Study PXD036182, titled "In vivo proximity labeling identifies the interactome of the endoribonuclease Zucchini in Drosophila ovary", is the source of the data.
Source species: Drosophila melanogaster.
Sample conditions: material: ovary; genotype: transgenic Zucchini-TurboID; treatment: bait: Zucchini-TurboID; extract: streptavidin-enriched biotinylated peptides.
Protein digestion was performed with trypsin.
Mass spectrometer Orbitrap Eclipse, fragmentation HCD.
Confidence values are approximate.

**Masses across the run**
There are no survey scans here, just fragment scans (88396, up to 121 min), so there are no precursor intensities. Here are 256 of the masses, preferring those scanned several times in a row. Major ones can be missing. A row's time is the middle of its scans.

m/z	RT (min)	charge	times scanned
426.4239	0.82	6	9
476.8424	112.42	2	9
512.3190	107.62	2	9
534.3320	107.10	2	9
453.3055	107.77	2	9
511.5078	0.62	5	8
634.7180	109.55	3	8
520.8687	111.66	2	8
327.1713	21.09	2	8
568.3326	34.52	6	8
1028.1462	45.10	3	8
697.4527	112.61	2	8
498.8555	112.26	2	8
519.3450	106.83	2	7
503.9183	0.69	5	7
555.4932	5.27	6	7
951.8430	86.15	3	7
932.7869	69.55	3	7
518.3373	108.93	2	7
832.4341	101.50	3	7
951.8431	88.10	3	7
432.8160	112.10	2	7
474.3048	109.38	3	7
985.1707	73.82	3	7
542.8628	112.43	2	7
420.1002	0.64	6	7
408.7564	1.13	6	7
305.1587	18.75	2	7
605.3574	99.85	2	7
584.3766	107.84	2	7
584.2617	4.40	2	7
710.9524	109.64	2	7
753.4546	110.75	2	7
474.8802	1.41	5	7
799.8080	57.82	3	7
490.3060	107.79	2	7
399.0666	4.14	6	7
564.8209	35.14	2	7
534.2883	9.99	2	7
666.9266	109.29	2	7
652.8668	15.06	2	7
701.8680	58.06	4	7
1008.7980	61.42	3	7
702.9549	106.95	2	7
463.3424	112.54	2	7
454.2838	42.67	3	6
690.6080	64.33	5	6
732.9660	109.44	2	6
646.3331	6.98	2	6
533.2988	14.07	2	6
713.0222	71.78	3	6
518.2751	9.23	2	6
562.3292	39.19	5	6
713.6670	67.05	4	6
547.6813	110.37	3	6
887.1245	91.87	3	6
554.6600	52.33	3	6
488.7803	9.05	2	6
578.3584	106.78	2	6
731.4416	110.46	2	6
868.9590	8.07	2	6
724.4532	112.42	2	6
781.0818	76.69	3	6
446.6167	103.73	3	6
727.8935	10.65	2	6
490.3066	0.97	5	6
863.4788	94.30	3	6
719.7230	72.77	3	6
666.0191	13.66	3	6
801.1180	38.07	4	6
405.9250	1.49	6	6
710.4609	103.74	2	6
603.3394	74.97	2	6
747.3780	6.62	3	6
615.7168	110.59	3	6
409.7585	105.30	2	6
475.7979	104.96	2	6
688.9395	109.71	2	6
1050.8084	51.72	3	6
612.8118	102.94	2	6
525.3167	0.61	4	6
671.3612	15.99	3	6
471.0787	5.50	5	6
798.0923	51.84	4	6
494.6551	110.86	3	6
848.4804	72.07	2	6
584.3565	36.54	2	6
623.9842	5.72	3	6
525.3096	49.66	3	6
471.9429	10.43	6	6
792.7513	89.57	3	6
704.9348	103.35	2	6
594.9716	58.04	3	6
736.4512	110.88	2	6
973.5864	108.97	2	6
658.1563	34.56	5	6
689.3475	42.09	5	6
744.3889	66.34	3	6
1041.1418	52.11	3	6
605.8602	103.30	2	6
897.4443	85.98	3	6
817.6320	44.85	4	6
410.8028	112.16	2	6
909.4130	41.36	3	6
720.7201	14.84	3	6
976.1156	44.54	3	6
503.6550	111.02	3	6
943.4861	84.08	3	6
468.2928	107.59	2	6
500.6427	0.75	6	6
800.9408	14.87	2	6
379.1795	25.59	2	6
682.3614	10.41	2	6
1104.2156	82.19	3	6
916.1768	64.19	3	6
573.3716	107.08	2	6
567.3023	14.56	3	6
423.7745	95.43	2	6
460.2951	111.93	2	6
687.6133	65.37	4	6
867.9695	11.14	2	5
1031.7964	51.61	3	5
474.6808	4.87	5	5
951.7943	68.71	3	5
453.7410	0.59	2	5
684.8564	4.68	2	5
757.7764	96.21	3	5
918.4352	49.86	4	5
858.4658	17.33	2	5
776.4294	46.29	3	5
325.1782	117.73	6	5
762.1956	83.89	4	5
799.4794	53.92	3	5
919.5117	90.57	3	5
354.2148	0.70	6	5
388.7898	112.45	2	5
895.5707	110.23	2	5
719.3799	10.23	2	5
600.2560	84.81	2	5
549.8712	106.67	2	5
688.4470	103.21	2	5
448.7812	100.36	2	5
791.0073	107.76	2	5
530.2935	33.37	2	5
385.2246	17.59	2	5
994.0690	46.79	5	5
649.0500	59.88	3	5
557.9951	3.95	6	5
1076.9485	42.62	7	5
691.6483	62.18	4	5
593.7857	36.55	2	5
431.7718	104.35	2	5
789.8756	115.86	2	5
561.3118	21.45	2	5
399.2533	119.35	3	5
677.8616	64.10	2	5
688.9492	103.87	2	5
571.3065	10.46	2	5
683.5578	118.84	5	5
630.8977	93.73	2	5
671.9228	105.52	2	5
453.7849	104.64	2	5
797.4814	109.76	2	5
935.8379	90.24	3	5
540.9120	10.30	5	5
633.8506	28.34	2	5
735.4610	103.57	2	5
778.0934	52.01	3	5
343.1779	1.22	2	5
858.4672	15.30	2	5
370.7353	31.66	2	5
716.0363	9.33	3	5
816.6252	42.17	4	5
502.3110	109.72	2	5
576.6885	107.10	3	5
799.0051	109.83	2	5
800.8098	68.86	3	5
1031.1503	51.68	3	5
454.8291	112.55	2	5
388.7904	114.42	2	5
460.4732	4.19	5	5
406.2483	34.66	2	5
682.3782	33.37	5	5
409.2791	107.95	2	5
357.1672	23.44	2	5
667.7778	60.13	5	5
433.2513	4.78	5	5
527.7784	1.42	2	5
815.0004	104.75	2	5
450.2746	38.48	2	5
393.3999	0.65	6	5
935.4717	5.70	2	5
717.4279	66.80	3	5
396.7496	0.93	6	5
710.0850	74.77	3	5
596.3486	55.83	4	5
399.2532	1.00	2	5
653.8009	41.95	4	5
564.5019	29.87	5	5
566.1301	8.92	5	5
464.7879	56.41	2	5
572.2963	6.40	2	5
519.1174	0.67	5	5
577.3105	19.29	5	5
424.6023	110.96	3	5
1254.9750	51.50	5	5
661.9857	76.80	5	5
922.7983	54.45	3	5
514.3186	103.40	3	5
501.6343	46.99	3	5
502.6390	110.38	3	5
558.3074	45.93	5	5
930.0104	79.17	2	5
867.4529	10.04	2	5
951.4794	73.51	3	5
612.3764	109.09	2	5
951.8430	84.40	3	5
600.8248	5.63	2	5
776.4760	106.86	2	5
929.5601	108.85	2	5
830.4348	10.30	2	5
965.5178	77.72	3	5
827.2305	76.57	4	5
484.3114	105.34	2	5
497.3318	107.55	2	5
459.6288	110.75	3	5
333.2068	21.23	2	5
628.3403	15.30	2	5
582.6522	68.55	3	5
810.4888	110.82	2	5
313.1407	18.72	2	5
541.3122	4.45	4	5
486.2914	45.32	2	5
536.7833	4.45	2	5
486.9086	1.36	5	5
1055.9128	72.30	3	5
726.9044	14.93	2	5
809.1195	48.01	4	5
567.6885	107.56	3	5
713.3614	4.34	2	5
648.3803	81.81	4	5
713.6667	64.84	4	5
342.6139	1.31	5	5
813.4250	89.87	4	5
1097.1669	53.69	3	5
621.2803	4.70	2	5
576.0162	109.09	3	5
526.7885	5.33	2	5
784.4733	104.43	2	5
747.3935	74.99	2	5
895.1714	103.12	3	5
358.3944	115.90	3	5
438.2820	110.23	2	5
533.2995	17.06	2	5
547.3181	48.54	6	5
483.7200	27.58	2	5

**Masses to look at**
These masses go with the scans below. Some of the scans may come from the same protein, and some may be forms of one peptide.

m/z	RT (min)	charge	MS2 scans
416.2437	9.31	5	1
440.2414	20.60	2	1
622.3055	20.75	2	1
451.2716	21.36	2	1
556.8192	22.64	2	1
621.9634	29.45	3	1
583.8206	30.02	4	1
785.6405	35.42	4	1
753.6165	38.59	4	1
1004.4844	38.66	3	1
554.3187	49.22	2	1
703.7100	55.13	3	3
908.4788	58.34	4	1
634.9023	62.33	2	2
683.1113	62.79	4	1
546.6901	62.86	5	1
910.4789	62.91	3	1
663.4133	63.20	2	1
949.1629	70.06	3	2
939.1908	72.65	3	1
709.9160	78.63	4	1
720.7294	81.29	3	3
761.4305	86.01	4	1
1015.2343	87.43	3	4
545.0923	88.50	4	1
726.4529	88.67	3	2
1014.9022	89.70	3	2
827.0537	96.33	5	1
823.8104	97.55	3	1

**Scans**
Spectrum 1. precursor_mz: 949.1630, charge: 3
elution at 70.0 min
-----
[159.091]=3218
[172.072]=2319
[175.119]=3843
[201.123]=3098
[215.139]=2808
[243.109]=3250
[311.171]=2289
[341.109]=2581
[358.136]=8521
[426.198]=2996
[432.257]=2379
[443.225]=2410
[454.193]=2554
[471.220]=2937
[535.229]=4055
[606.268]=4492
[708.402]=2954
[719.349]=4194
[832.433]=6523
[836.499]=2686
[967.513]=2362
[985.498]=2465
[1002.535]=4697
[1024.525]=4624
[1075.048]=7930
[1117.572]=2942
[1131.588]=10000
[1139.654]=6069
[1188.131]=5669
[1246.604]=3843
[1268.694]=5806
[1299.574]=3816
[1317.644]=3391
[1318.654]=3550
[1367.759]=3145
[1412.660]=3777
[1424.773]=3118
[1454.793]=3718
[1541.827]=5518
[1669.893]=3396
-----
Fragment matches: b2 172.072 | y1 175.119 | int(VT) 201.123 | int(LT) 215.139 | b3 243.109 | b4-17 341.109 | b4 358.136 | y4 432.257 | a5 443.225 | b5-17 454.193 | b5 471.220 | y6 708.402 | y7 836.499 | y17^2 967.513 | y18^2 1024.525 | y19^2 1075.048 | y20^2 1131.588 | y10 1139.654 | y21^2 1188.131 | y11 1268.694 | y12 1367.759 | y13 1454.793 | y14 1541.827 | y15 1669.893
Assignment: NGADIILTNTYQSSVEGFVKYLGVTR (near certain)
From: Betaine-homocysteine S-methyltransferase (Bhmt, Q9VJ31)

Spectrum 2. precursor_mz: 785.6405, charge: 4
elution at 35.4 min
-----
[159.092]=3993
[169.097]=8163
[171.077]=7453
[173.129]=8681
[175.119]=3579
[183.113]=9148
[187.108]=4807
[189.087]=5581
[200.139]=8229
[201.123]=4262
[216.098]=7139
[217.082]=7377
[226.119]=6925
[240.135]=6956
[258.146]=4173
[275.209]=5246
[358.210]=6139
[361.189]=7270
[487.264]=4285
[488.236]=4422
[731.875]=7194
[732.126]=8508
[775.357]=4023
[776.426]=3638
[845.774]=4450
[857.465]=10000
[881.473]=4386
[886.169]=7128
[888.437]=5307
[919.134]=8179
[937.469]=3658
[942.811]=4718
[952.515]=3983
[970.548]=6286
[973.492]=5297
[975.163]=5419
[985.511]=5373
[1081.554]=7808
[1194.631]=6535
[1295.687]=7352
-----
Fragment matches: a2 189.087 | b2 217.082 | int(PAG) 226.119 | y2 275.209 | int(GAKT) 358.210 | y9^3 361.189 | y14^2 776.426 | y23^3 845.774 | y7 881.473 | y25^3 919.134 | y26^3 942.811 | y8 952.515 | y27^3 975.163 | y9 1081.554 | y10 1194.631 | y11 1295.687
Assignment: TDPAGYFSGFKAC[Carbamidomethyl]SVGAKTLEANSYLEKK (very likely)
From: Proteasome subunit alpha type-6 (Prosalpha1, Q9XZJ4)

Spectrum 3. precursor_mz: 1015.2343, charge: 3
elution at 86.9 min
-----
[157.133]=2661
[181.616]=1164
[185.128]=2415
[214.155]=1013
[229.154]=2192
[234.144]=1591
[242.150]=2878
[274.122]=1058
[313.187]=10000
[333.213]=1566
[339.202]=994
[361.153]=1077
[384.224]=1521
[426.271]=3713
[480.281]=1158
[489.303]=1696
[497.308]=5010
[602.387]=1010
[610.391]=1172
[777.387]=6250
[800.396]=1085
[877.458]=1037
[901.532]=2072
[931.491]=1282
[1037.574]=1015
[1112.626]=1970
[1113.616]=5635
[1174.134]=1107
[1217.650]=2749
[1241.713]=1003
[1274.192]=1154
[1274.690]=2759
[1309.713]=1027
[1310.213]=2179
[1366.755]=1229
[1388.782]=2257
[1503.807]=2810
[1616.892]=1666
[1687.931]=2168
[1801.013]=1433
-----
Fragment matches: a2 157.133 | b2 185.128 | int(IQ-28) 214.155 | y2 234.144 | int(IQ) 242.150 | int(C[Carbamidomethyl]L) 274.122 | b3 313.187 | y3 333.213 | int(ISC[Carbamidomethyl]) 361.153 | b4 426.271 | b5-17 480.281 | y5 489.303 | b5 497.308 | y6 602.387 | b6 610.391 | y9 901.532 | y20^2 1037.574 | y11 1113.616 | y22^2 1174.134 | y23^2 1217.650 | y12 1241.713 | y24^2 1274.192 | y24^2 isotope 1274.690 | y25^2 1309.713 | y25^2 isotope 1310.213 | y13 1388.782 | y14 1503.807 | y15 1616.892 | y16 1687.931 | y17 1801.013
Assignment: AIQLAISC[Carbamidomethyl]LSSVLAIDFKPN[Deamidated]GIEIGVVSK (near certain)
From: Proteasome subunit alpha type-6 (Prosalpha1, Q9XZJ4)

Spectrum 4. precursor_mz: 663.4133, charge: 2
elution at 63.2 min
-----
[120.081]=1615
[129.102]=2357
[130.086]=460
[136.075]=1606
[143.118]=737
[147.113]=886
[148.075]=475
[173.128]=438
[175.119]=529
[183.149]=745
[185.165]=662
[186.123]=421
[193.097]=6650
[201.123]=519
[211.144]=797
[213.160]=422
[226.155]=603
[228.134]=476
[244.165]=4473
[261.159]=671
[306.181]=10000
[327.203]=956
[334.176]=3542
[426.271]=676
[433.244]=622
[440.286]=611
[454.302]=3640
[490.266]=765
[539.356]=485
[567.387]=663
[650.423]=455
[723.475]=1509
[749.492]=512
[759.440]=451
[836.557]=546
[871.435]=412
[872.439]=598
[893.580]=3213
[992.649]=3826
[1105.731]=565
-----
Fragment matches: y1-18 129.102 | y1-17 130.086 | imm(Y) 136.075 | y1 147.113 | int(IP-28) 183.149 | int(LV-28) 185.165 | a1 193.097 | int(IP) 211.144 | int(LV) 213.160 | y2-18 226.155 | int(GLG) 228.134 | y2 244.165 | a2 306.181 | int(VGLG) 327.203 | b2 334.176 | b3 433.244 | y4 454.302 | b4 490.266 | y5 567.387 | y7 723.475 | b7 759.440 | y8 836.557 | y9 893.580 | y10 992.649 | y11 1105.731
Assignment: [Carbamidomethyl]-YLVGLGVIPIPK (very likely)
From: RH46018p (Ar2, Q8SXE8)

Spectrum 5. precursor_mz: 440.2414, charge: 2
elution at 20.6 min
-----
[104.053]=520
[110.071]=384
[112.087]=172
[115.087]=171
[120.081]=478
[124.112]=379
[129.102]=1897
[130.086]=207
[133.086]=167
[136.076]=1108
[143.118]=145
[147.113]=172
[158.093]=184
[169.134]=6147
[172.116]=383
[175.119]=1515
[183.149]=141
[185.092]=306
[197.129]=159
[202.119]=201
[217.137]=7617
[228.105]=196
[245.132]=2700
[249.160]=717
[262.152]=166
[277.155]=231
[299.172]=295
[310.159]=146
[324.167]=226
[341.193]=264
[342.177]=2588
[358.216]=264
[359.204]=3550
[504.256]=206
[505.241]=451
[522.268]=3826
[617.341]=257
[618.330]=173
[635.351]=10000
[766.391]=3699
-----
Fragment matches: imm(M) 104.053 | imm(R-17) 112.087 | imm(Y) 136.076 | y1-17 158.093 | y1 175.119 | int(PS) 185.092 | a2 217.137 | b2 245.132 | int(LY-28) 249.160 | y2 262.152 | int(LY) 277.155 | y3-18 341.193 | y3-17 342.177 | b3 358.216 | y3 359.204 | y4-18 504.256 | y4-17 505.241 | y4 522.268 | y5-18 617.341 | b5 618.330 | y5 635.351 | y6 766.391
Assignment: IMLYPSR (near certain)
From: Large ribosomal subunit protein eL33 (RpL35A, Q9VNB9)

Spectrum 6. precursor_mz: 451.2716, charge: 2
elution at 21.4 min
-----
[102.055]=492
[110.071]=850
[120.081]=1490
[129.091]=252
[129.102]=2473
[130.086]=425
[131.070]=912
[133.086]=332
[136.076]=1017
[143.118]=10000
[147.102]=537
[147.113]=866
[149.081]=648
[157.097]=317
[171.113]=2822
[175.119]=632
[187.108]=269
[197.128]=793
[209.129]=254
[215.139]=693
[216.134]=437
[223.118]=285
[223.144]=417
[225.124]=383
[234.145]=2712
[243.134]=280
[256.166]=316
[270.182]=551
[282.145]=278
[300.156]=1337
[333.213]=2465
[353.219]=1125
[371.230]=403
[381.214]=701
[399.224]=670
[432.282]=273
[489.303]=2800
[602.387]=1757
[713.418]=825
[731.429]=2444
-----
Relative to scan 3, this peptide measures about 2142.15 Da lighter. Recurring here: scan 3's y2, y3, y5 and y6.
Fragment matches: imm(E) 102.055 | y1-18 129.102 | y1-17 130.086 | a2 143.118 | y1 147.113 | int(GV) 157.097 | b2 171.113 | int(VS) 187.108 | int(IE-28) 215.139 | y2-18 216.134 | int(IE-18) 225.124 | y2 234.145 | int(IE) 243.134 | int(GVV) 256.166 | int(IGV) 270.182 | b3-18 282.145 | b3 300.156 | y3 333.213 | int(EIGV) 399.224 | y4 432.282 | y5 489.303 | y6 602.387 | y7-18 713.418 | y7 731.429
Assignment: GIEIGVVSK (near certain)
From: Proteasome subunit alpha type-6 (Prosalpha1, Q9XZJ4)

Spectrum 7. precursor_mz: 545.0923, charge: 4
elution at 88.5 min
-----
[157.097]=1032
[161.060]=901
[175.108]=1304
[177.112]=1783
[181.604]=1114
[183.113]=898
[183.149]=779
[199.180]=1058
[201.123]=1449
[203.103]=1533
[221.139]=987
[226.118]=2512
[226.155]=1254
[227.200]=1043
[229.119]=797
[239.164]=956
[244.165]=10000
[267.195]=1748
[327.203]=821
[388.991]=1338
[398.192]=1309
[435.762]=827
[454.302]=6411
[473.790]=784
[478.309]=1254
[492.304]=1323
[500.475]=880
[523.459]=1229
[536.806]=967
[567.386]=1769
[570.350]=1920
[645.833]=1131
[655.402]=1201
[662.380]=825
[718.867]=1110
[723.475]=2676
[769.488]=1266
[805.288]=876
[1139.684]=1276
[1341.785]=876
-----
Relative to scan 4, the neutral mass is about 851.53 Da heavier. The peaks in common include scan 4's y2, y4, y5 and y7. Moved by the same mass: that scan's b4 to 1341.785 (b12 here).
Fragment matches: int(VG) 157.097 | a2 175.108 | b2 203.103 | int(PQ) 226.118 | y2-18 226.155 | y2 244.165 | int(VGLG) 327.203 | y4 454.302 | b9^2 536.806 | y5 567.386 | y7 723.475 | y14^2 769.488 | b12 1341.785
Assignment: TTPQIVLRYLVGLGVIPIPK (very likely)
From: RH46018p (Ar2, Q8SXE8)

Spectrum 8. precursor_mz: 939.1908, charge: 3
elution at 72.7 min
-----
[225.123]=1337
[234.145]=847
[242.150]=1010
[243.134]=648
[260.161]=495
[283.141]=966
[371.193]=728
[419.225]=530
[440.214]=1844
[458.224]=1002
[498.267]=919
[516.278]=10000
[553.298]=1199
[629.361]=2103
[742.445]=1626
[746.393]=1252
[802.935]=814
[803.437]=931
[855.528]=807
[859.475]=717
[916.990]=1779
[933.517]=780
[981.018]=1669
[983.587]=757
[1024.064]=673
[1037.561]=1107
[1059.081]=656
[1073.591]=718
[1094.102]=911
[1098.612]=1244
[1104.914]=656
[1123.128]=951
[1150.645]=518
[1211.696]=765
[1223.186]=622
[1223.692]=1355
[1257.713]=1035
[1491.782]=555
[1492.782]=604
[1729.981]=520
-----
Fragment matches: b2-18 225.123 | y2 234.145 | int(LQ) 242.150 | b2 243.134 | int(PGQ) 283.141 | b3 371.193 | y4 419.225 | b4-18 440.214 | b4 458.224 | y5-18 498.267 | y5 516.278 | b9^2 553.298 | y6 629.361 | y7 742.445 | b13^2 746.393 | b14^2 802.935 | b14^2 isotope 803.437 | y8 855.528 | b15^2 859.475 | b16^2 916.990 | p-17^3 933.517 | b17^2 981.018 | y9 983.587 | b18^2 1037.561 | y19^2 1059.081 | b19^2 1094.102 | y10 1098.612 | y20^2 1123.128 | b20^2 1150.645 | y11 1211.696 | y22^2 1223.186 | y22^2 isotope 1223.692 | b13 1491.782 | b13 isotope 1492.782
Assignment: [Acetyl]-SLQSIKYSRGSLEILDQLLLPGQSK (near certain)
From: Methylthioribose-1-phosphate isomerase (CG11334, Q9V9X4)

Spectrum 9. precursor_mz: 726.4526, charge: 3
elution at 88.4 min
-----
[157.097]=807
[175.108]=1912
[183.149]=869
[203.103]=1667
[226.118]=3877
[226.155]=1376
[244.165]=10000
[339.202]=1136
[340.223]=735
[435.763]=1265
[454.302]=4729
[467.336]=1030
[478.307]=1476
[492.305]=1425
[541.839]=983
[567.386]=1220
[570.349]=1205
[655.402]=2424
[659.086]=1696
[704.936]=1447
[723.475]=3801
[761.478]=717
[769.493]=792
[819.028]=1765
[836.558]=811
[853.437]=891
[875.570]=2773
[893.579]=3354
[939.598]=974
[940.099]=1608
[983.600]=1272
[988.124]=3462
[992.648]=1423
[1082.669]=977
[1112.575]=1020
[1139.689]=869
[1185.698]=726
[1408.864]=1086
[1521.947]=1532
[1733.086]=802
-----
Same neutral mass as scan 7, in a different charge state and at about the same time. The peaks in common include that scan's b2, y2, y4, y5, y7 and y14^2.
Fragment matches: int(VG) 157.097 | a2 175.108 | b2 203.103 | int(PQ) 226.118 | y2-18 226.155 | y2 244.165 | int(PQI) 339.202 | y3-17 340.223 | y4 454.302 | y5 567.386 | y18^3 659.086 | y7 723.475 | y14^2 769.493 | y15^2 819.028 | y8 836.558 | y16^2 875.570 | y9 893.579 | y17^2 939.598 | y17^2 isotope 940.099 | y18^2 988.124 | y10 992.648 | b10 1185.698
Assignment: TTPQIVLRYLVGLGVIPIPK (near certain)
From: RH46018p (Ar2, Q8SXE8)

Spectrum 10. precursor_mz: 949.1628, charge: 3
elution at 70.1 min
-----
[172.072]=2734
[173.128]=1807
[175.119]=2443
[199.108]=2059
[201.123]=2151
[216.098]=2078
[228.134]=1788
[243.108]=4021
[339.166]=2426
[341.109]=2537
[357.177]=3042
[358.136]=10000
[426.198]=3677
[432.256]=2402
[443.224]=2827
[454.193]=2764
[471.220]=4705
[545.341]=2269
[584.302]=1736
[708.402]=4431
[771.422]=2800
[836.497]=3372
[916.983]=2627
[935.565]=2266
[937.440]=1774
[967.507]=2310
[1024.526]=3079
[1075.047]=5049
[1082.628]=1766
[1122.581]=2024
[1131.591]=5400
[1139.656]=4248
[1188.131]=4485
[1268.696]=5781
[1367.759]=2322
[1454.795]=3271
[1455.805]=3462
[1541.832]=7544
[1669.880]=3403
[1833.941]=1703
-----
Same precursor as scan 1 and at about the same time. Shared peaks include that scan's y13, y14, y15, y17^2, y18^2, y19^2, y20^2 and y21^2.
Fragment matches: b2 172.072 | int(VT-28) 173.128 | y1 175.119 | int(VT) 201.123 | int(TN) 216.098 | b3 243.108 | b4-17 341.109 | int(GADI) 357.177 | b4 358.136 | y4 432.256 | a5 443.224 | b5-17 454.193 | b5 471.220 | y5 545.341 | b6 584.302 | y6 708.402 | y14^2 771.422 | y7 836.497 | y16^2 916.983 | y8 935.565 | y17^2 967.507 | y18^2 1024.526 | y19^2 1075.047 | y9 1082.628 | y20-18^2 1122.581 | y20^2 1131.591 | y10 1139.656 | y21^2 1188.131 | y11 1268.696 | y12 1367.759 | y13 1454.795 | y13 isotope 1455.805 | y14 1541.832 | y15 1669.880
Assignment: NGADIILTNTYQSSVEGFVKYLGVTR (near certain)
From: Betaine-homocysteine S-methyltransferase (Bhmt, Q9VJ31)

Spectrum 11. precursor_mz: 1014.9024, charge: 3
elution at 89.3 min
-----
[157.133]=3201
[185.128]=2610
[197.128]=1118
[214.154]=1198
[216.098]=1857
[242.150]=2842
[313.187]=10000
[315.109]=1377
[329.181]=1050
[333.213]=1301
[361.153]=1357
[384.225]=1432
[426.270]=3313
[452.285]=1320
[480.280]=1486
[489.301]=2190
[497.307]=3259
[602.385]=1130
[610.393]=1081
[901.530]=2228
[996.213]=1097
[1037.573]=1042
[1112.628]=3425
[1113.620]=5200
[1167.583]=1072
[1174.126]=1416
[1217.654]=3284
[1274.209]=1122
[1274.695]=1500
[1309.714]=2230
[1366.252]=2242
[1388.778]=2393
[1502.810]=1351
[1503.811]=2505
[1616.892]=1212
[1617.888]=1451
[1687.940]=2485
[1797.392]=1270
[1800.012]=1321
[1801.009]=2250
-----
Compared with scan 3, the neutral mass is about 1.00 Da lighter. The peaks in common include scan 3's b3, b4, b5, b6, y3, y5, y6 and y9. Shifted by that mass: scan 3's y11 to 1112.628, y14 to 1502.810, y17 to 1800.012.
Fragment matches: a2 157.133 | b2 185.128 | int(IQ-28) 214.154 | int(IQ) 242.150 | b3 313.187 | y3 333.213 | int(ISC[Carbamidomethyl]) 361.153 | b4 426.270 | b5-17 480.280 | y5 489.301 | b5 497.307 | y6 602.385 | b6 610.393 | y9 901.530 | y11 1112.628 | y14 1502.810 | y17 1800.012 | y17 isotope 1801.009
Assignment: AIQLAISC[Carbamidomethyl]LSSVLAIDFKPNGIEIGVVSK (very likely)
From: Proteasome subunit alpha type-6 (Prosalpha1, Q9XZJ4)

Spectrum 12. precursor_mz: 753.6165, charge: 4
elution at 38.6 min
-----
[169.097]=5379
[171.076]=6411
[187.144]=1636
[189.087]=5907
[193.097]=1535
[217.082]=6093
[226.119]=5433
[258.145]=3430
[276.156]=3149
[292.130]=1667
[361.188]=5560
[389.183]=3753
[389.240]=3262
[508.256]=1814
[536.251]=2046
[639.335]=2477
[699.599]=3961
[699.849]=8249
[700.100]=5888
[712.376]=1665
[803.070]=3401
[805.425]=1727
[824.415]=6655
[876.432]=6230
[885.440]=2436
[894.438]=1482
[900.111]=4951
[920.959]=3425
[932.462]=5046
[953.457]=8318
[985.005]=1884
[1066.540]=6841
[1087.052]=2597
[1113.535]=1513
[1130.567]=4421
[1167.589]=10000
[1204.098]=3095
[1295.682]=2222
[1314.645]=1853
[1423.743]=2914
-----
Compared with scan 2, the neutral mass is about 128.10 Da lighter. The peaks in common include that scan's b2. Shifted by that mass, divided by the ion's charge: scan 2's y8 to 824.415 (y7 here), y9 to 953.457 (y8 here), y10 to 1066.540 (y9 here), y11 to 1167.589 (y10 here), y14^2 to 712.376 (y13^2 here).
Fragment matches: int(PA) 169.097 | a2 189.087 | b2 217.082 | int(PAG) 226.119 | y2-18 258.145 | y2 276.156 | int(AGY) 292.130 | int(PAGY) 389.183 | y3 389.240 | int(PAGYF) 536.251 | y5 639.335 | y26^4 699.599 | y26^4 isotope 699.849 | y26^4 2nd isotope 700.100 | y13^2 712.376 | y22^3 803.070 | y15^2 805.425 | y7 824.415 | y24^3 876.432 | y16^2 885.440 | y25^3 900.111 | y17^2 920.959 | y26^3 932.462 | y8 953.457 | y18^2 985.005 | y9 1066.540 | y20^2 1087.052 | y21^2 1130.567 | y10 1167.589 | y22^2 1204.098 | y11 1295.682 | y13 1423.743
Assignment: TDPAGYFSGFKAC[Carbamidomethyl]SVGAKTLEANSYLEK (near certain)
From: Proteasome subunit alpha type-6 (Prosalpha1, Q9XZJ4)

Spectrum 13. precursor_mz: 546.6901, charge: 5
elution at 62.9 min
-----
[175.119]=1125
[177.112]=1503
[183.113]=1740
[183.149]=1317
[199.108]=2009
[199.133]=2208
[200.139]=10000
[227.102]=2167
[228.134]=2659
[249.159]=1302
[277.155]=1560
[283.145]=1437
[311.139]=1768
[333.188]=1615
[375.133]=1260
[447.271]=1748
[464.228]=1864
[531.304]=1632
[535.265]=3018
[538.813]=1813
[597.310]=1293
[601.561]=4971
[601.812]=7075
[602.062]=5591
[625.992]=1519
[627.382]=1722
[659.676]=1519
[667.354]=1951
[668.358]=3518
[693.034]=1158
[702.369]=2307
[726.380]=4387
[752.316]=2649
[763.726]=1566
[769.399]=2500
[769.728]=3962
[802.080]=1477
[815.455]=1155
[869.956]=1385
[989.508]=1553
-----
Fragment matches: y1 175.119 | a2 200.139 | b2 228.134 | y3 333.188 | y4 464.228 | y5 535.265 | y16^3 625.992 | y17^3 659.676 | y19^3 726.380 | y7 752.316 | y20^3 769.399 | y20^3 isotope 769.728 | y15^2 869.956
Assignment: NIVPETVTHLFRITKDIGC[Carbamidomethyl]AMTGR (very likely)
From: Proteasome subunit alpha type-6 (Prosalpha1, Q9XZJ4)

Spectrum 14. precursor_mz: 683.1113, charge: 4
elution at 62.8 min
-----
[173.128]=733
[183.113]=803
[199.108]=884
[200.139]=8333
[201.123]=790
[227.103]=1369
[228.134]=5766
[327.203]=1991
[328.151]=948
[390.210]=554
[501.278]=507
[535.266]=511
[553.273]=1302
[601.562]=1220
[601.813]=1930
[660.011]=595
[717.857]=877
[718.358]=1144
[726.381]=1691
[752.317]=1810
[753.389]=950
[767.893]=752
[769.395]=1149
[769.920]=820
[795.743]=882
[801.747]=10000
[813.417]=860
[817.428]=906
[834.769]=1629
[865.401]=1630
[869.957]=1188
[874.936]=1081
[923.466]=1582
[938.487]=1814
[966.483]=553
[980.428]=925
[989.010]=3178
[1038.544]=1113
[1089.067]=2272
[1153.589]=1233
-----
The same neutral mass as scan 13, in a different charge state and at about the same time. Shared peaks include scan 13's b2, y5, y7, y15^2, y19^3 and y20^3.
Fragment matches: int(TV-28) 173.128 | int(TV-18) 183.113 | int(PE-28) 199.108 | a2 200.139 | int(TV) 201.123 | int(PE) 227.103 | b2 228.134 | b3 327.203 | int(PET) 328.151 | y5 535.266 | y21^4 601.562 | y21^4 isotope 601.813 | y19^3 726.381 | y7 752.317 | y20^3 769.395 | y21^3 801.747 | y14^2 813.417 | y22^3 834.769 | y8 865.401 | y15^2 869.957 | y16^2 938.487 | y9 980.428 | y17^2 989.010 | y18^2 1038.544 | y19^2 1089.067 | y20^2 1153.589
Assignment: NIVPETVTHLFRITKDIGC[Carbamidomethyl]AMTGR (near certain)
From: Proteasome subunit alpha type-6 (Prosalpha1, Q9XZJ4)

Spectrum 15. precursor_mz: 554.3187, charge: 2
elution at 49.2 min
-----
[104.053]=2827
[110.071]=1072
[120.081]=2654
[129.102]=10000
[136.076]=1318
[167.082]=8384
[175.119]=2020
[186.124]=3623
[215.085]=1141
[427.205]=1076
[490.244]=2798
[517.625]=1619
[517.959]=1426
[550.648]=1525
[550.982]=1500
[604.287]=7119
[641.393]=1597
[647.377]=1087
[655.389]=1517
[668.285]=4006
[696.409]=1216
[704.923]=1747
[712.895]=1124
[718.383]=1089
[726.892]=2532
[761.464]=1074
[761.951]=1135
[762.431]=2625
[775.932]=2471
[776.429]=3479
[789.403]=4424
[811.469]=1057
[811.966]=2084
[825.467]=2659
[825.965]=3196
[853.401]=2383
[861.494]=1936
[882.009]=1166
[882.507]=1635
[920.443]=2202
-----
Fragment matches: imm(F) 120.081 | y1 175.119 | y8 861.494
Assignment: VFGQVLAAFR (toss-up)
From: Kurtz arrestin (krz, Q9V393), if the peptide is right

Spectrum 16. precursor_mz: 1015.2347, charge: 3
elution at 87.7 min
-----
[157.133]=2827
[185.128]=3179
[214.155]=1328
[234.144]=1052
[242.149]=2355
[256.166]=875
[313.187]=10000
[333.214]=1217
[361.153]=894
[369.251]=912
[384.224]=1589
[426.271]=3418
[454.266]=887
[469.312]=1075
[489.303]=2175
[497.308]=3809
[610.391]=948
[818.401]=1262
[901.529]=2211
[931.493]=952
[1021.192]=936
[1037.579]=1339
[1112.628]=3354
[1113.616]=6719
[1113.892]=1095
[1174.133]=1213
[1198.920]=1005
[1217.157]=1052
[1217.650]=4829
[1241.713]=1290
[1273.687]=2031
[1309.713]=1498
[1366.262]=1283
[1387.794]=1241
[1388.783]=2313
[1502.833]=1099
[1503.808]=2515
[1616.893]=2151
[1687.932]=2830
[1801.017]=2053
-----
Same precursor as scan 3. Recurring here: scan 3's y14, y15, y16, y17, y20^2, y22^2, y23^2 and y25^2.
Fragment matches: a2 157.133 | b2 185.128 | int(IQ-28) 214.155 | y2 234.144 | int(IQ) 242.149 | int(GVV) 256.166 | b3 313.187 | y3 333.214 | int(ISC[Carbamidomethyl]) 361.153 | int(IGVV) 369.251 | b4 426.271 | a5 469.312 | y5 489.303 | b5 497.308 | b6 610.391 | y9 901.529 | y20^2 1037.579 | y11 1113.616 | y22^2 1174.133 | y23^2 1217.650 | y12 1241.713 | y25^2 1309.713 | y26^2 1366.262 | y13 1388.783 | y14 1503.808 | y15 1616.893 | y16 1687.932 | y17 1801.017
Assignment: AIQLAISC[Carbamidomethyl]LSSVLAIDFKPN[Deamidated]GIEIGVVSK (very likely)
From: Proteasome subunit alpha type-6 (Prosalpha1, Q9XZJ4)

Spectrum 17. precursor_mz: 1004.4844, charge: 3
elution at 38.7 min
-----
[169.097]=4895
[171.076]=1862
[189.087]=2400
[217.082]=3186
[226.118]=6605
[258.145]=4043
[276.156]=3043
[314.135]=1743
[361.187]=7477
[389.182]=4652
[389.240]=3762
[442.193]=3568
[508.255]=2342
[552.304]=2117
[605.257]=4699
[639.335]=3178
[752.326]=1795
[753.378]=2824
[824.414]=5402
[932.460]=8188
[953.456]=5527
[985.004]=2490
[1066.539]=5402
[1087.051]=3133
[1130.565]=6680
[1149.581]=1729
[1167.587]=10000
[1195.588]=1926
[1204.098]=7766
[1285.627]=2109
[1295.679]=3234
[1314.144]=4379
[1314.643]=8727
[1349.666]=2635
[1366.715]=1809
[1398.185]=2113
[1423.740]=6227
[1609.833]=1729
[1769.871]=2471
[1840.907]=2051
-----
The same neutral mass as scan 12, at another charge and at about the same time. Shared peaks include scan 12's y10, y11, y13, y18^2, y20^2, y21^2, y22^2 and y26^3.
Fragment matches: int(PA) 169.097 | a2 189.087 | b2 217.082 | int(PAG) 226.118 | y2-18 258.145 | y2 276.156 | b3 314.135 | int(PAGY) 389.182 | y3 389.240 | b5 442.193 | y4 552.304 | b6 605.257 | y5 639.335 | b7 752.326 | y6 753.378 | y7 824.414 | y26^3 932.460 | y8 953.456 | y18^2 985.004 | y9 1066.539 | y20^2 1087.051 | y21^2 1130.565 | y10-18 1149.581 | y10 1167.587 | y22-17^2 1195.588 | y22^2 1204.098 | y23^2 1285.627 | y11 1295.679 | y24^2 1314.144 | y24^2 isotope 1314.643 | y25^2 1349.666 | y12 1366.715 | y26^2 1398.185 | y13 1423.740 | y15 1609.833 | y16 1769.871 | y17 1840.907
Assignment: TDPAGYFSGFKAC[Carbamidomethyl]SVGAKTLEANSYLEK (near certain)
From: Proteasome subunit alpha type-6 (Prosalpha1, Q9XZJ4)

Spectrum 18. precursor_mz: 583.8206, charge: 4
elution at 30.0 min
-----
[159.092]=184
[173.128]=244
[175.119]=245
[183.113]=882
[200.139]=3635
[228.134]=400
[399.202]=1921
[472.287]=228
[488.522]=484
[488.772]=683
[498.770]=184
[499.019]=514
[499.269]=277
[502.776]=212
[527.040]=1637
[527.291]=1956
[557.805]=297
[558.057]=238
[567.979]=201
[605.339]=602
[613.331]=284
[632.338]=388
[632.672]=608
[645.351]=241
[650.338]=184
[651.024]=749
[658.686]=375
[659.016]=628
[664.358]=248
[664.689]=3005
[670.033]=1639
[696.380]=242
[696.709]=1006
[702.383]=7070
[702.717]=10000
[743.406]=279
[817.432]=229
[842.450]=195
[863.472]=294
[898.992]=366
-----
Fragment matches: a2 200.139 | b2 228.134 | y4 472.287 | y17^4 502.776 | y18^4 527.040 | y18^4 isotope 527.291 | y15^3 605.339 | y16^3 651.024 | y17^3 670.033 | y18^3 702.383 | y18^3 isotope 702.717 | y14-17^2 863.472 | y15-17^2 898.992
Assignment: NLPGHAMGHRIRIMLYPSRI (very likely)
From: Large ribosomal subunit protein eL33 (RpL35A, Q9VNB9)

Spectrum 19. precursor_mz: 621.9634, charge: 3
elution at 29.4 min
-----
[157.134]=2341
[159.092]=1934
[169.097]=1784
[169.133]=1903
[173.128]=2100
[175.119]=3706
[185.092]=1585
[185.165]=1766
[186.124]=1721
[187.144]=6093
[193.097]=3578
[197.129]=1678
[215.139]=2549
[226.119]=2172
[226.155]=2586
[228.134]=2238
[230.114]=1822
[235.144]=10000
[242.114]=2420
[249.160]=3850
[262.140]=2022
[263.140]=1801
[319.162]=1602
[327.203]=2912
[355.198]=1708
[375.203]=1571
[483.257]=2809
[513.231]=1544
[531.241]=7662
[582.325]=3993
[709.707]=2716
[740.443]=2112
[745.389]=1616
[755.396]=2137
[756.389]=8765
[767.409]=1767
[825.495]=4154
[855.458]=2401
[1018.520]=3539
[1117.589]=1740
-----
Fragment matches: nothing assigned
Assignment: TDPAGYFSGFKAC[Carbamidomethyl]SVGAK with an M+1 precursor (long shot)
From: Proteasome subunit alpha type-6 (Prosalpha1, Q9XZJ4), if the peptide is right

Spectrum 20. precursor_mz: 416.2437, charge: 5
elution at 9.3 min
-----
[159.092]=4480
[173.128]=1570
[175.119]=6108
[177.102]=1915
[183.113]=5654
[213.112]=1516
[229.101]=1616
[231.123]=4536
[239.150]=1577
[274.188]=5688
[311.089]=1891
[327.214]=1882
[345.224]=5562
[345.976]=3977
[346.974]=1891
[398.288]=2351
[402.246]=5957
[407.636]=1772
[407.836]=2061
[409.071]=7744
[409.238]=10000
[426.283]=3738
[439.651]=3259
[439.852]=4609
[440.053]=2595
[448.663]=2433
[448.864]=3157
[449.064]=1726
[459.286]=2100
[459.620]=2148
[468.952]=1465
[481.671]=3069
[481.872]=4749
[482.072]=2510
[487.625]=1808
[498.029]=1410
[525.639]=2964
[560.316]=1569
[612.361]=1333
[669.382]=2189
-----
Fragment matches: imm(W) 159.092 | y1 175.119 | b2-17 239.150 | y2 274.188 | b3 327.214 | y3 345.224 | a4 398.288 | y4 402.246 | b4 426.283 | b13^3 487.625 | b14^3 525.639 | b5 612.361 | b6 669.382
Assignment: VRAVWGKVTRIHGNTGAVR (near certain)
From: Large ribosomal subunit protein eL33 (RpL35A, Q9VNB9)

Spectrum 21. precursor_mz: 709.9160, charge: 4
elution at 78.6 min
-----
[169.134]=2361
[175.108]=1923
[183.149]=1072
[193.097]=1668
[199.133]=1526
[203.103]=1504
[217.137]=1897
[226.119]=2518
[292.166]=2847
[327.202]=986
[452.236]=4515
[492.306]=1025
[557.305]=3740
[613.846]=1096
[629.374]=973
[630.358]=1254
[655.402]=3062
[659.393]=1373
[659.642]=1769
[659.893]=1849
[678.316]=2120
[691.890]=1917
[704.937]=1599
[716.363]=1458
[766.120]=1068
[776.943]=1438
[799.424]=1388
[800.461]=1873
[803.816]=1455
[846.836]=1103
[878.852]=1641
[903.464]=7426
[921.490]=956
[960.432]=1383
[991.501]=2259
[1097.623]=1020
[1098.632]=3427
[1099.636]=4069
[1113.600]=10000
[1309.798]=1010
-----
Relative to scan 7, the neutral mass is about 659.29 Da heavier. Shared peaks include scan 7's b2. Shifted by that mass: scan 7's y2 to 903.464 (y8 here), y4 to 1113.600 (y10 here).
Fragment matches: a2 175.108 | b2 203.103 | int(PQ) 226.119 | int(VGLG) 327.202 | y8^2 452.236 | y10^2 557.305 | y11^2 613.846 | y24^4 659.393 | y24^4 isotope 659.642 | y24^4 2nd isotope 659.893 | y6 678.316 | y13^2 691.890 | y21^3 766.120 | y15^2 776.943 | y22^3 803.816 | y24^3 878.852 | y8 903.464 | y10 1113.600
Assignment: TTPQIVLRYLVGLGVIPIPKSSNTNR (very likely)
From: RH46018p (Ar2, Q8SXE8)

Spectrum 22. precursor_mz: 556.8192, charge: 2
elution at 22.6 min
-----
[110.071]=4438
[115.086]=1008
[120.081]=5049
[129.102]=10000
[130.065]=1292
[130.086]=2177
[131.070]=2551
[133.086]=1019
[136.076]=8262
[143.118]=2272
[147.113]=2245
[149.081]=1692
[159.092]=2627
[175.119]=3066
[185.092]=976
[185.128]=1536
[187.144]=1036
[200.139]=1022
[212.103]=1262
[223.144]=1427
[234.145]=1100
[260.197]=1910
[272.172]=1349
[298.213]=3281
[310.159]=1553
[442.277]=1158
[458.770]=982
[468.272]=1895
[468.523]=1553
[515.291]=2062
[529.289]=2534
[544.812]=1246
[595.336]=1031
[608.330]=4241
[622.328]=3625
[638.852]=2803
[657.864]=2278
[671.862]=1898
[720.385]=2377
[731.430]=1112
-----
Relative to scan 6, this peptide measures about 211.10 Da heavier. The peaks in common include that scan's y1, y2 and y7.
Fragment matches: y1-18 129.102 | y1-17 130.086 | y1 147.113 | b2 212.103 | y2 234.145 | y7 731.430
Assignment: PNGIEIGVVSK (likely)
From: Proteasome subunit alpha type-6 (Prosalpha1, Q9XZJ4), if the peptide is right

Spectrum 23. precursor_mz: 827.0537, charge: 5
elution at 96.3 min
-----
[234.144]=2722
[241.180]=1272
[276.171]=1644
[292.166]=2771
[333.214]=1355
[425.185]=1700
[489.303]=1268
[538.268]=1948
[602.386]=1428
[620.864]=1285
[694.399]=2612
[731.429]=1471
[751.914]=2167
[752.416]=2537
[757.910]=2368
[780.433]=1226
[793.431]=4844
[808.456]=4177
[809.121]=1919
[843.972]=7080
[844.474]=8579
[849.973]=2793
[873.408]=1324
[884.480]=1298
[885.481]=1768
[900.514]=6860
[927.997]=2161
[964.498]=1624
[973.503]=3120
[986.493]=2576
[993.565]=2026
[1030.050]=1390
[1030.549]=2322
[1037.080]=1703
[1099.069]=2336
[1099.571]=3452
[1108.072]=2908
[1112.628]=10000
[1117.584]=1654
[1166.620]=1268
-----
Against scan 11, this peptide measures about 1088.55 Da heavier. Shared peaks include that scan's y3, y5, y6 and y11.
Fragment matches: y2 234.144 | int(FK) 276.171 | b2 292.166 | y3 333.214 | y5 489.303 | y6 602.386 | y12^2 620.864 | y13^2 694.399 | y7 731.429 | y14^2 751.914 | y14^2 isotope 752.416 | b13^2 757.910 | b14^2 793.431 | y15^2 808.456 | y16^2 843.972 | y16^2 isotope 844.474 | b15^2 849.973 | b16-18^2 884.480 | y17^2 900.514 | b17^2 973.503 | y19^2 993.565 | b18^2 1030.050 | b18^2 isotope 1030.549 | y20^2 1037.080 | b20-18^2 1108.072 | y11 1112.628 | b21^2 1166.620
Assignment: YKPNLSEEKAIQLAISC[Carbamidomethyl]LSSVLAIDFKPNGIEIGVVSK (near certain)
From: Proteasome subunit alpha type-6 (Prosalpha1, Q9XZJ4)

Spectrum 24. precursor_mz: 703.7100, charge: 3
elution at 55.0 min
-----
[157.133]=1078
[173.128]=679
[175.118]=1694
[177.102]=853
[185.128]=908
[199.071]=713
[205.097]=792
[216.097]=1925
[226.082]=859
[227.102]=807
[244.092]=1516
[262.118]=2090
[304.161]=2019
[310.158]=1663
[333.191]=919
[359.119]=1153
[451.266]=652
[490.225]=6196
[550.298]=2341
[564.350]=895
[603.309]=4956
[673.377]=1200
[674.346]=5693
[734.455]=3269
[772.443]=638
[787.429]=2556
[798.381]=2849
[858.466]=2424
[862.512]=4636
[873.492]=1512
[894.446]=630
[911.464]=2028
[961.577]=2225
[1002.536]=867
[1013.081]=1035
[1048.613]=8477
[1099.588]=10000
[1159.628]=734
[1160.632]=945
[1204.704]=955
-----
Fragment matches: a2 173.128 | y1 175.118 | int(VTHL) 451.266 | y9^2 550.298 | y5 673.377 | y6 772.443 | b5 798.381 | y7 873.492 | b6-17 894.446 | b6 911.464 | y8 1002.536 | y9 1099.588
Assignment: VTEK[Biotin]NIVPETVTHLFR (likely)
From: Proteasome subunit alpha type-6 (Prosalpha1, Q9XZJ4), if the peptide is right

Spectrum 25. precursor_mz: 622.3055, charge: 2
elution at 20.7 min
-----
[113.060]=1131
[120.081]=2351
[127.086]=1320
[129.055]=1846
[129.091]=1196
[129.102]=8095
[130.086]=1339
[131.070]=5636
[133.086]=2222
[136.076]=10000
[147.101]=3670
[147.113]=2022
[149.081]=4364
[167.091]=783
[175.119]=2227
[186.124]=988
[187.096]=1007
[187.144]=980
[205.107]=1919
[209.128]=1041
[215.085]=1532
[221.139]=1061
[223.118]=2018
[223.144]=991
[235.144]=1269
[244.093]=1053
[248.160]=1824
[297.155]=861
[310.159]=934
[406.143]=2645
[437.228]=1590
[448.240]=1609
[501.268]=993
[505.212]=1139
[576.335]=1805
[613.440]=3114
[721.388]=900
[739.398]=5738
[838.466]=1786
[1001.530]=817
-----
Fragment matches: y1-18 129.102 | y1-17 130.086 | imm(Y) 136.076 | y1 147.113 | a2 215.085 | y2 248.160 | b3 406.143 | y4 448.240 | y8^2 501.268 | b4 505.212 | y5 576.335 | y6-18 721.388 | y6 739.398 | y7 838.466 | y8 1001.530
Assignment: C[Pyro-carbamidomethyl]VYVYKAETK (likely)
From: Large ribosomal subunit protein eL33 (RpL35A, Q9VNB9), if the peptide is right

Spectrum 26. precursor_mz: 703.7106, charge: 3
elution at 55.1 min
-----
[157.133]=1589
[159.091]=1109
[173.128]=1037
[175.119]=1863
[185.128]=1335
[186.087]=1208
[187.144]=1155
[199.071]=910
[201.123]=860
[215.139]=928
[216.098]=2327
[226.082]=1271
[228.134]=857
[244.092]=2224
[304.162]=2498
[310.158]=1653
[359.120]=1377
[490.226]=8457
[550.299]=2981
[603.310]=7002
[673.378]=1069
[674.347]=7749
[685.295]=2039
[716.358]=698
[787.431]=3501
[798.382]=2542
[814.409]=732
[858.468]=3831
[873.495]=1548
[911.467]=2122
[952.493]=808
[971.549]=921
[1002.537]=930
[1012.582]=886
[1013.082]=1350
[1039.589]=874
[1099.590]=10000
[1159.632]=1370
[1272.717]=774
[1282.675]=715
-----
Fragment matches: a2 173.128 | y1 175.119 | b2 201.123 | y9^2 550.299 | y5 673.378 | b5 798.382 | y7 873.495 | b6 911.467 | y8 1002.537 | y9 1099.590
Assignment: VTEK[Biotin]NIVPETVTHLFR (likely)
From: Proteasome subunit alpha type-6 (Prosalpha1, Q9XZJ4), if the peptide is right

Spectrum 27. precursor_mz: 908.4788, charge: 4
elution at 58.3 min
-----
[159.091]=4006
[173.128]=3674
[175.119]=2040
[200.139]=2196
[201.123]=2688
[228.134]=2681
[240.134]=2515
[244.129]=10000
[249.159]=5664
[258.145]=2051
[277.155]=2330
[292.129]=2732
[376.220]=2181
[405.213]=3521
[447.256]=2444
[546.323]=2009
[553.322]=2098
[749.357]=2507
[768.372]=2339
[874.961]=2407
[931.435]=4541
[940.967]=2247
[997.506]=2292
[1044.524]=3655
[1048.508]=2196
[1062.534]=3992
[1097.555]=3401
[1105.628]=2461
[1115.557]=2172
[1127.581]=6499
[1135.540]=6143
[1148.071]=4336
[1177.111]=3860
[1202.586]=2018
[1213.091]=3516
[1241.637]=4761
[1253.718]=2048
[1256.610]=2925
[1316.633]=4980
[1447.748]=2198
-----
Fragment matches: a2 249.159 | y2-17 258.145 | b2 277.155 | y3 376.220 | b3 405.213 | y4 447.256 | y5 546.323 | y17^2 874.961 | y20-17^2 1044.524 | y10 1048.508 | b20^2 1127.581 | y11 1135.540 | y14 1447.748
Assignment: LYQVEYAFKAIAQENITTVALKSGDC[Carbamidomethyl]AVVATQK with an M+1 precursor (very likely)
From: Proteasome subunit alpha type-6 (Prosalpha1, Q9XZJ4)

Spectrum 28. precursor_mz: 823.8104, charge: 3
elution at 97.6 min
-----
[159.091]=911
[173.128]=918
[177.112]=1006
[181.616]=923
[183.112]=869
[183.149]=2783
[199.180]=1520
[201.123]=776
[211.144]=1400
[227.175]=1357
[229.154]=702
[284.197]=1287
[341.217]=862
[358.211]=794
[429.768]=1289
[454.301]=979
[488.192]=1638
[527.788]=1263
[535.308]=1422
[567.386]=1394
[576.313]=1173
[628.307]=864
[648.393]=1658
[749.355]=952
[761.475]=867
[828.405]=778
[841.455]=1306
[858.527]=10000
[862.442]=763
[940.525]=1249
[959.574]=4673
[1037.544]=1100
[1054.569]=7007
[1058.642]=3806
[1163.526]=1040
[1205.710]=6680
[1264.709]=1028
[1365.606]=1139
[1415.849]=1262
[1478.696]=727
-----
Fragment matches: int(VT-28) 173.128 | int(VT-18) 183.112 | int(PL-28) 183.149 | a2 199.180 | int(VT) 201.123 | int(PL) 211.144 | b2 227.175 | b3 284.197 | int(LGIG) 341.217 | int(PLF) 358.211 | y8^2 429.768 | b5 454.301 | int(NC[Carbamidomethyl]VN) 488.192 | y5 535.308 | b6 567.386 | y6 648.393 | y7 761.475 | b8 841.455 | y8 858.527 | b9 940.525 | y9 959.574 | b10-17 1037.544 | b10 1054.569 | y10 1058.642 | y11 1205.710 | b12 1264.709 | y13 1415.849
Assignment: LLGIGLNC[Carbamidomethyl]VNPLFVTPLLSSLTK (near certain)
From: Betaine-homocysteine S-methyltransferase (Bhmt, Q9VJ31)

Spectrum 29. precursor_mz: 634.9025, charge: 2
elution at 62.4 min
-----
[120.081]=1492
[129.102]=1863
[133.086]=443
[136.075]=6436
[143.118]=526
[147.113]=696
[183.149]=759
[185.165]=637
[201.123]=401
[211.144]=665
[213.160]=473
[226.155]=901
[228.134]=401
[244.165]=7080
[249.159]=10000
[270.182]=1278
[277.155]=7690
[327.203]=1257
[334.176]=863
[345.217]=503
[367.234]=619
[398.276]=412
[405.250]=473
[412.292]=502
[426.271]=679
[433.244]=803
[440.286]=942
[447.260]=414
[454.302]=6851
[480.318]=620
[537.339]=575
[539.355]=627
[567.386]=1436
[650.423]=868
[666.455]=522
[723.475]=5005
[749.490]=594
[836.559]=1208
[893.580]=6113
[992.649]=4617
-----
Compared with scan 4, this peptide measures about 57.02 Da lighter. Shared peaks include that scan's y1, y2, y4, y5, y7, y8, y9 and y10. Shifted by that mass: that scan's b2 to 277.155, b4 to 433.244.
Fragment matches: y1-18 129.102 | imm(Y) 136.075 | y1 147.113 | int(IP-28) 183.149 | int(LV-28) 185.165 | int(IP) 211.144 | int(LV) 213.160 | y2-18 226.155 | int(GLG) 228.134 | y2 244.165 | a2 249.159 | int(LVG) 270.182 | b2 277.155 | int(VGLG) 327.203 | int(GVIP) 367.234 | a4 405.250 | b4 433.244 | y4 454.302 | y5 567.386 | y6 666.455 | y7 723.475 | y8 836.559 | y9 893.580 | y10 992.649
Assignment: YLVGLGVIPIPK (near certain)
From: RH46018p (Ar2, Q8SXE8)

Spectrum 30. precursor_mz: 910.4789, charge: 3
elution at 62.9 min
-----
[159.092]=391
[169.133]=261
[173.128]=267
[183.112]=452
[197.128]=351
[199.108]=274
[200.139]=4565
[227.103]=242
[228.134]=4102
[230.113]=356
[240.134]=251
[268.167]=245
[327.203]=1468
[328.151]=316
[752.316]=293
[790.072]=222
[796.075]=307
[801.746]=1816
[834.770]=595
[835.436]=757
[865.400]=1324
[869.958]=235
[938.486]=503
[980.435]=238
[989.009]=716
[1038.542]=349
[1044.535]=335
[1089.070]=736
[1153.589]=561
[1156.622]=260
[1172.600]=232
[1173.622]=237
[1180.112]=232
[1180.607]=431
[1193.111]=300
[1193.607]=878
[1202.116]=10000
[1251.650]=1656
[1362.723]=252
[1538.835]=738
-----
Same neutral mass as scan 13, in a different charge state and at about the same time. Recurring here: that scan's b2, y7 and y15^2.
Fragment matches: int(VP-28) 169.133 | int(VP) 197.128 | int(PE-28) 199.108 | a2 200.139 | int(PE) 227.103 | b2 228.134 | b3 327.203 | int(PET) 328.151 | y7 752.316 | y21^3 801.746 | y22^3 834.770 | y8 865.400 | y15^2 869.958 | y16^2 938.486 | y9 980.435 | y17^2 989.009 | y18^2 1038.542 | y19^2 1089.070 | y20^2 1153.589 | y21-18^2 1193.111 | y21-17^2 1193.607 | y21^2 1202.116
Assignment: NIVPETVTHLFRITKDIGC[Carbamidomethyl]AMTGR (near certain)
From: Proteasome subunit alpha type-6 (Prosalpha1, Q9XZJ4)

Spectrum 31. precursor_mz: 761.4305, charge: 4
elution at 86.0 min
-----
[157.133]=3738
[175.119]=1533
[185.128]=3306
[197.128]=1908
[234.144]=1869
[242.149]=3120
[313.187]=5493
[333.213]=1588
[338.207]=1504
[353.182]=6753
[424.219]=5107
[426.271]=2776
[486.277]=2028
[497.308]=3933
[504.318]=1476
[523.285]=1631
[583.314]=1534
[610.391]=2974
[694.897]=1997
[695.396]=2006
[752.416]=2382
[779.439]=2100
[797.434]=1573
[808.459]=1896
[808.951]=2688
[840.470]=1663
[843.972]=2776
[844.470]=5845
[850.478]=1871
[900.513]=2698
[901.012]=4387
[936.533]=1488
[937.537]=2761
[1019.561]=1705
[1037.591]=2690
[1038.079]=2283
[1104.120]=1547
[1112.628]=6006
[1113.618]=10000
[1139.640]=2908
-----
The same neutral mass as scan 11, at another charge, but 3 min earlier. Shared peaks include scan 11's b2, b3, b4, b5, b6, y3 and y11.
Fragment matches: a2 157.133 | b2 185.128 | y2 234.144 | b3 313.187 | y3 333.213 | b4 426.271 | b5 497.308 | b6 610.391 | y15^2 808.459 | y16^2 843.972 | y17^2 900.513 | y17^2 isotope 901.012 | y11 1112.628
Assignment: AIQLAISC[Carbamidomethyl]LSSVLAIDFKPNGIEIGVVSK (very likely)
From: Proteasome subunit alpha type-6 (Prosalpha1, Q9XZJ4)

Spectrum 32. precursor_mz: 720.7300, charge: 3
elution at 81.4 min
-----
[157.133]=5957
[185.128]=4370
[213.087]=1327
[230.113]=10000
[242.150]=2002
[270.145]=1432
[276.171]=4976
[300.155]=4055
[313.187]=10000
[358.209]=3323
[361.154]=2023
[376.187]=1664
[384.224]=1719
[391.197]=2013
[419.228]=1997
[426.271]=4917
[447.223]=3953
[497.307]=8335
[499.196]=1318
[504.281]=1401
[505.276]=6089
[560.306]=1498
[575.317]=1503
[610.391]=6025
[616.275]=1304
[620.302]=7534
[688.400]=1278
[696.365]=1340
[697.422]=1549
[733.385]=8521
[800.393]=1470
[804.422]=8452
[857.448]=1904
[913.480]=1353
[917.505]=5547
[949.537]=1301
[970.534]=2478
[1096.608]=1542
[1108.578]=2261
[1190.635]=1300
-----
Against scan 11, this peptide measures about 882.52 Da lighter. Recurring here: scan 11's b2, b3, b4, b5 and b6. Shifted by that mass: scan 11's y11 to 230.113 (y2 here), y14 to 620.302 (y5 here), y17 to 917.505 (y8 here).
Fragment matches: a2 157.133 | b2 185.128 | y2-17 213.087 | y2 230.113 | int(IQ) 242.150 | int(FK) 276.171 | int(AID) 300.155 | b3 313.187 | y3 358.209 | int(ISC[Carbamidomethyl]) 361.154 | int(IDF) 376.187 | int(DFK) 391.197 | b4 426.271 | int(AIDF) 447.223 | b5 497.307 | int(IDFK) 504.281 | y4 505.276 | b6 610.391 | y5 620.302 | b7 697.422 | y6 733.385 | y7 804.422 | b8 857.448 | y8 917.505 | b9 970.534 | y11 1190.635
Assignment: AIQLAISC[Carbamidomethyl]LSSVLAIDFKPN (near certain)
From: Proteasome subunit alpha type-6 (Prosalpha1, Q9XZJ4)

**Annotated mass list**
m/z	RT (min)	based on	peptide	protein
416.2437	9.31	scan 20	VRAVWGKVTRIHGNTGAVR	RpL35A
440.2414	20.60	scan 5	IMLYPSR	RpL35A
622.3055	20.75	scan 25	C[Pyro-carbamidomethyl]VYVYKAETK (uncertain)	RpL35A, if the peptide is right
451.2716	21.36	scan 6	GIEIGVVSK	Prosalpha1
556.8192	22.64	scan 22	PNGIEIGVVSK (uncertain)	Prosalpha1, if the peptide is right
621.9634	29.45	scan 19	TDPAGYFSGFKAC[Carbamidomethyl]SVGAK with an M+1 precursor (only a guess)	Prosalpha1, if the peptide is right
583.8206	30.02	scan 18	NLPGHAMGHRIRIMLYPSRI	RpL35A
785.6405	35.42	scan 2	TDPAGYFSGFKAC[Carbamidomethyl]SVGAKTLEANSYLEKK	Prosalpha1
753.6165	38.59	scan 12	TDPAGYFSGFKAC[Carbamidomethyl]SVGAKTLEANSYLEK	Prosalpha1
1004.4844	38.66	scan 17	TDPAGYFSGFKAC[Carbamidomethyl]SVGAKTLEANSYLEK	Prosalpha1
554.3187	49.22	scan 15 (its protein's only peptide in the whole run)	VFGQVLAAFR (uncertain)	krz, if the peptide is right (rests on one peptide)
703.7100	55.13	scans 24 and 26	VTEK[Biotin]NIVPETVTHLFR (uncertain)	Prosalpha1, if the peptide is right
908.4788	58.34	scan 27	LYQVEYAFKAIAQENITTVALKSGDC[Carbamidomethyl]AVVATQK with an M+1 precursor	Prosalpha1
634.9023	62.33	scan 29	YLVGLGVIPIPK	Ar2
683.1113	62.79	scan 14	NIVPETVTHLFRITKDIGC[Carbamidomethyl]AMTGR	Prosalpha1
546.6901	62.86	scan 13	NIVPETVTHLFRITKDIGC[Carbamidomethyl]AMTGR	Prosalpha1
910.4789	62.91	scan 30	NIVPETVTHLFRITKDIGC[Carbamidomethyl]AMTGR	Prosalpha1
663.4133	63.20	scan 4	[Carbamidomethyl]-YLVGLGVIPIPK	Ar2
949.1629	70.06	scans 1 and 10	NGADIILTNTYQSSVEGFVKYLGVTR	Bhmt
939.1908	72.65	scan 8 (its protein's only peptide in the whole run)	[Acetyl]-SLQSIKYSRGSLEILDQLLLPGQSK	CG11334 (rests on one peptide)
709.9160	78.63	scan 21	TTPQIVLRYLVGLGVIPIPKSSNTNR	Ar2
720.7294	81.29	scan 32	AIQLAISC[Carbamidomethyl]LSSVLAIDFKPN	Prosalpha1
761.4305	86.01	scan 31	AIQLAISC[Carbamidomethyl]LSSVLAIDFKPNGIEIGVVSK	Prosalpha1
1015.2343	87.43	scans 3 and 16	AIQLAISC[Carbamidomethyl]LSSVLAIDFKPN[Deamidated]GIEIGVVSK	Prosalpha1
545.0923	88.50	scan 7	TTPQIVLRYLVGLGVIPIPK	Ar2
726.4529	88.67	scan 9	TTPQIVLRYLVGLGVIPIPK	Ar2
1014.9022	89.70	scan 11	AIQLAISC[Carbamidomethyl]LSSVLAIDFKPNGIEIGVVSK	Prosalpha1
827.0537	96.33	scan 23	YKPNLSEEKAIQLAISC[Carbamidomethyl]LSSVLAIDFKPNGIEIGVVSK	Prosalpha1
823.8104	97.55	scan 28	LLGIGLNC[Carbamidomethyl]VNPLFVTPLLSSLTK	Bhmt

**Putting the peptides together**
- Scans 1, 10 and 28: 2 peptides of Betaine-homocysteine S-methyltransferase (Bhmt, Q9VJ31). These scans cover residues 61-86 and 236-258 of its 331 residues.
- Scans 2, 3, 6, 11, 12, 13, 14, 16, 17, 23, 27, 30, 31 and 32: 8 peptides of Proteasome subunit alpha type-6 (Prosalpha1, Q9XZJ4). These scans cover residues 22-54, 60-83 and 154-220 of its 244 residues. Scans 19, 22, 24 and 26 may belong here too.
- Scans 4, 7, 9, 21 and 29: 3 peptides of RH46018p (Ar2, Q8SXE8). These scans cover residues 243-268 of its 317 residues.
- Scans 5, 18 and 20: 3 peptides of Large ribosomal subunit protein eL33 (RpL35A, Q9VNB9). These scans cover residues 114-132 and 138-157 of its 157 residues. Scan 25 may belong here too.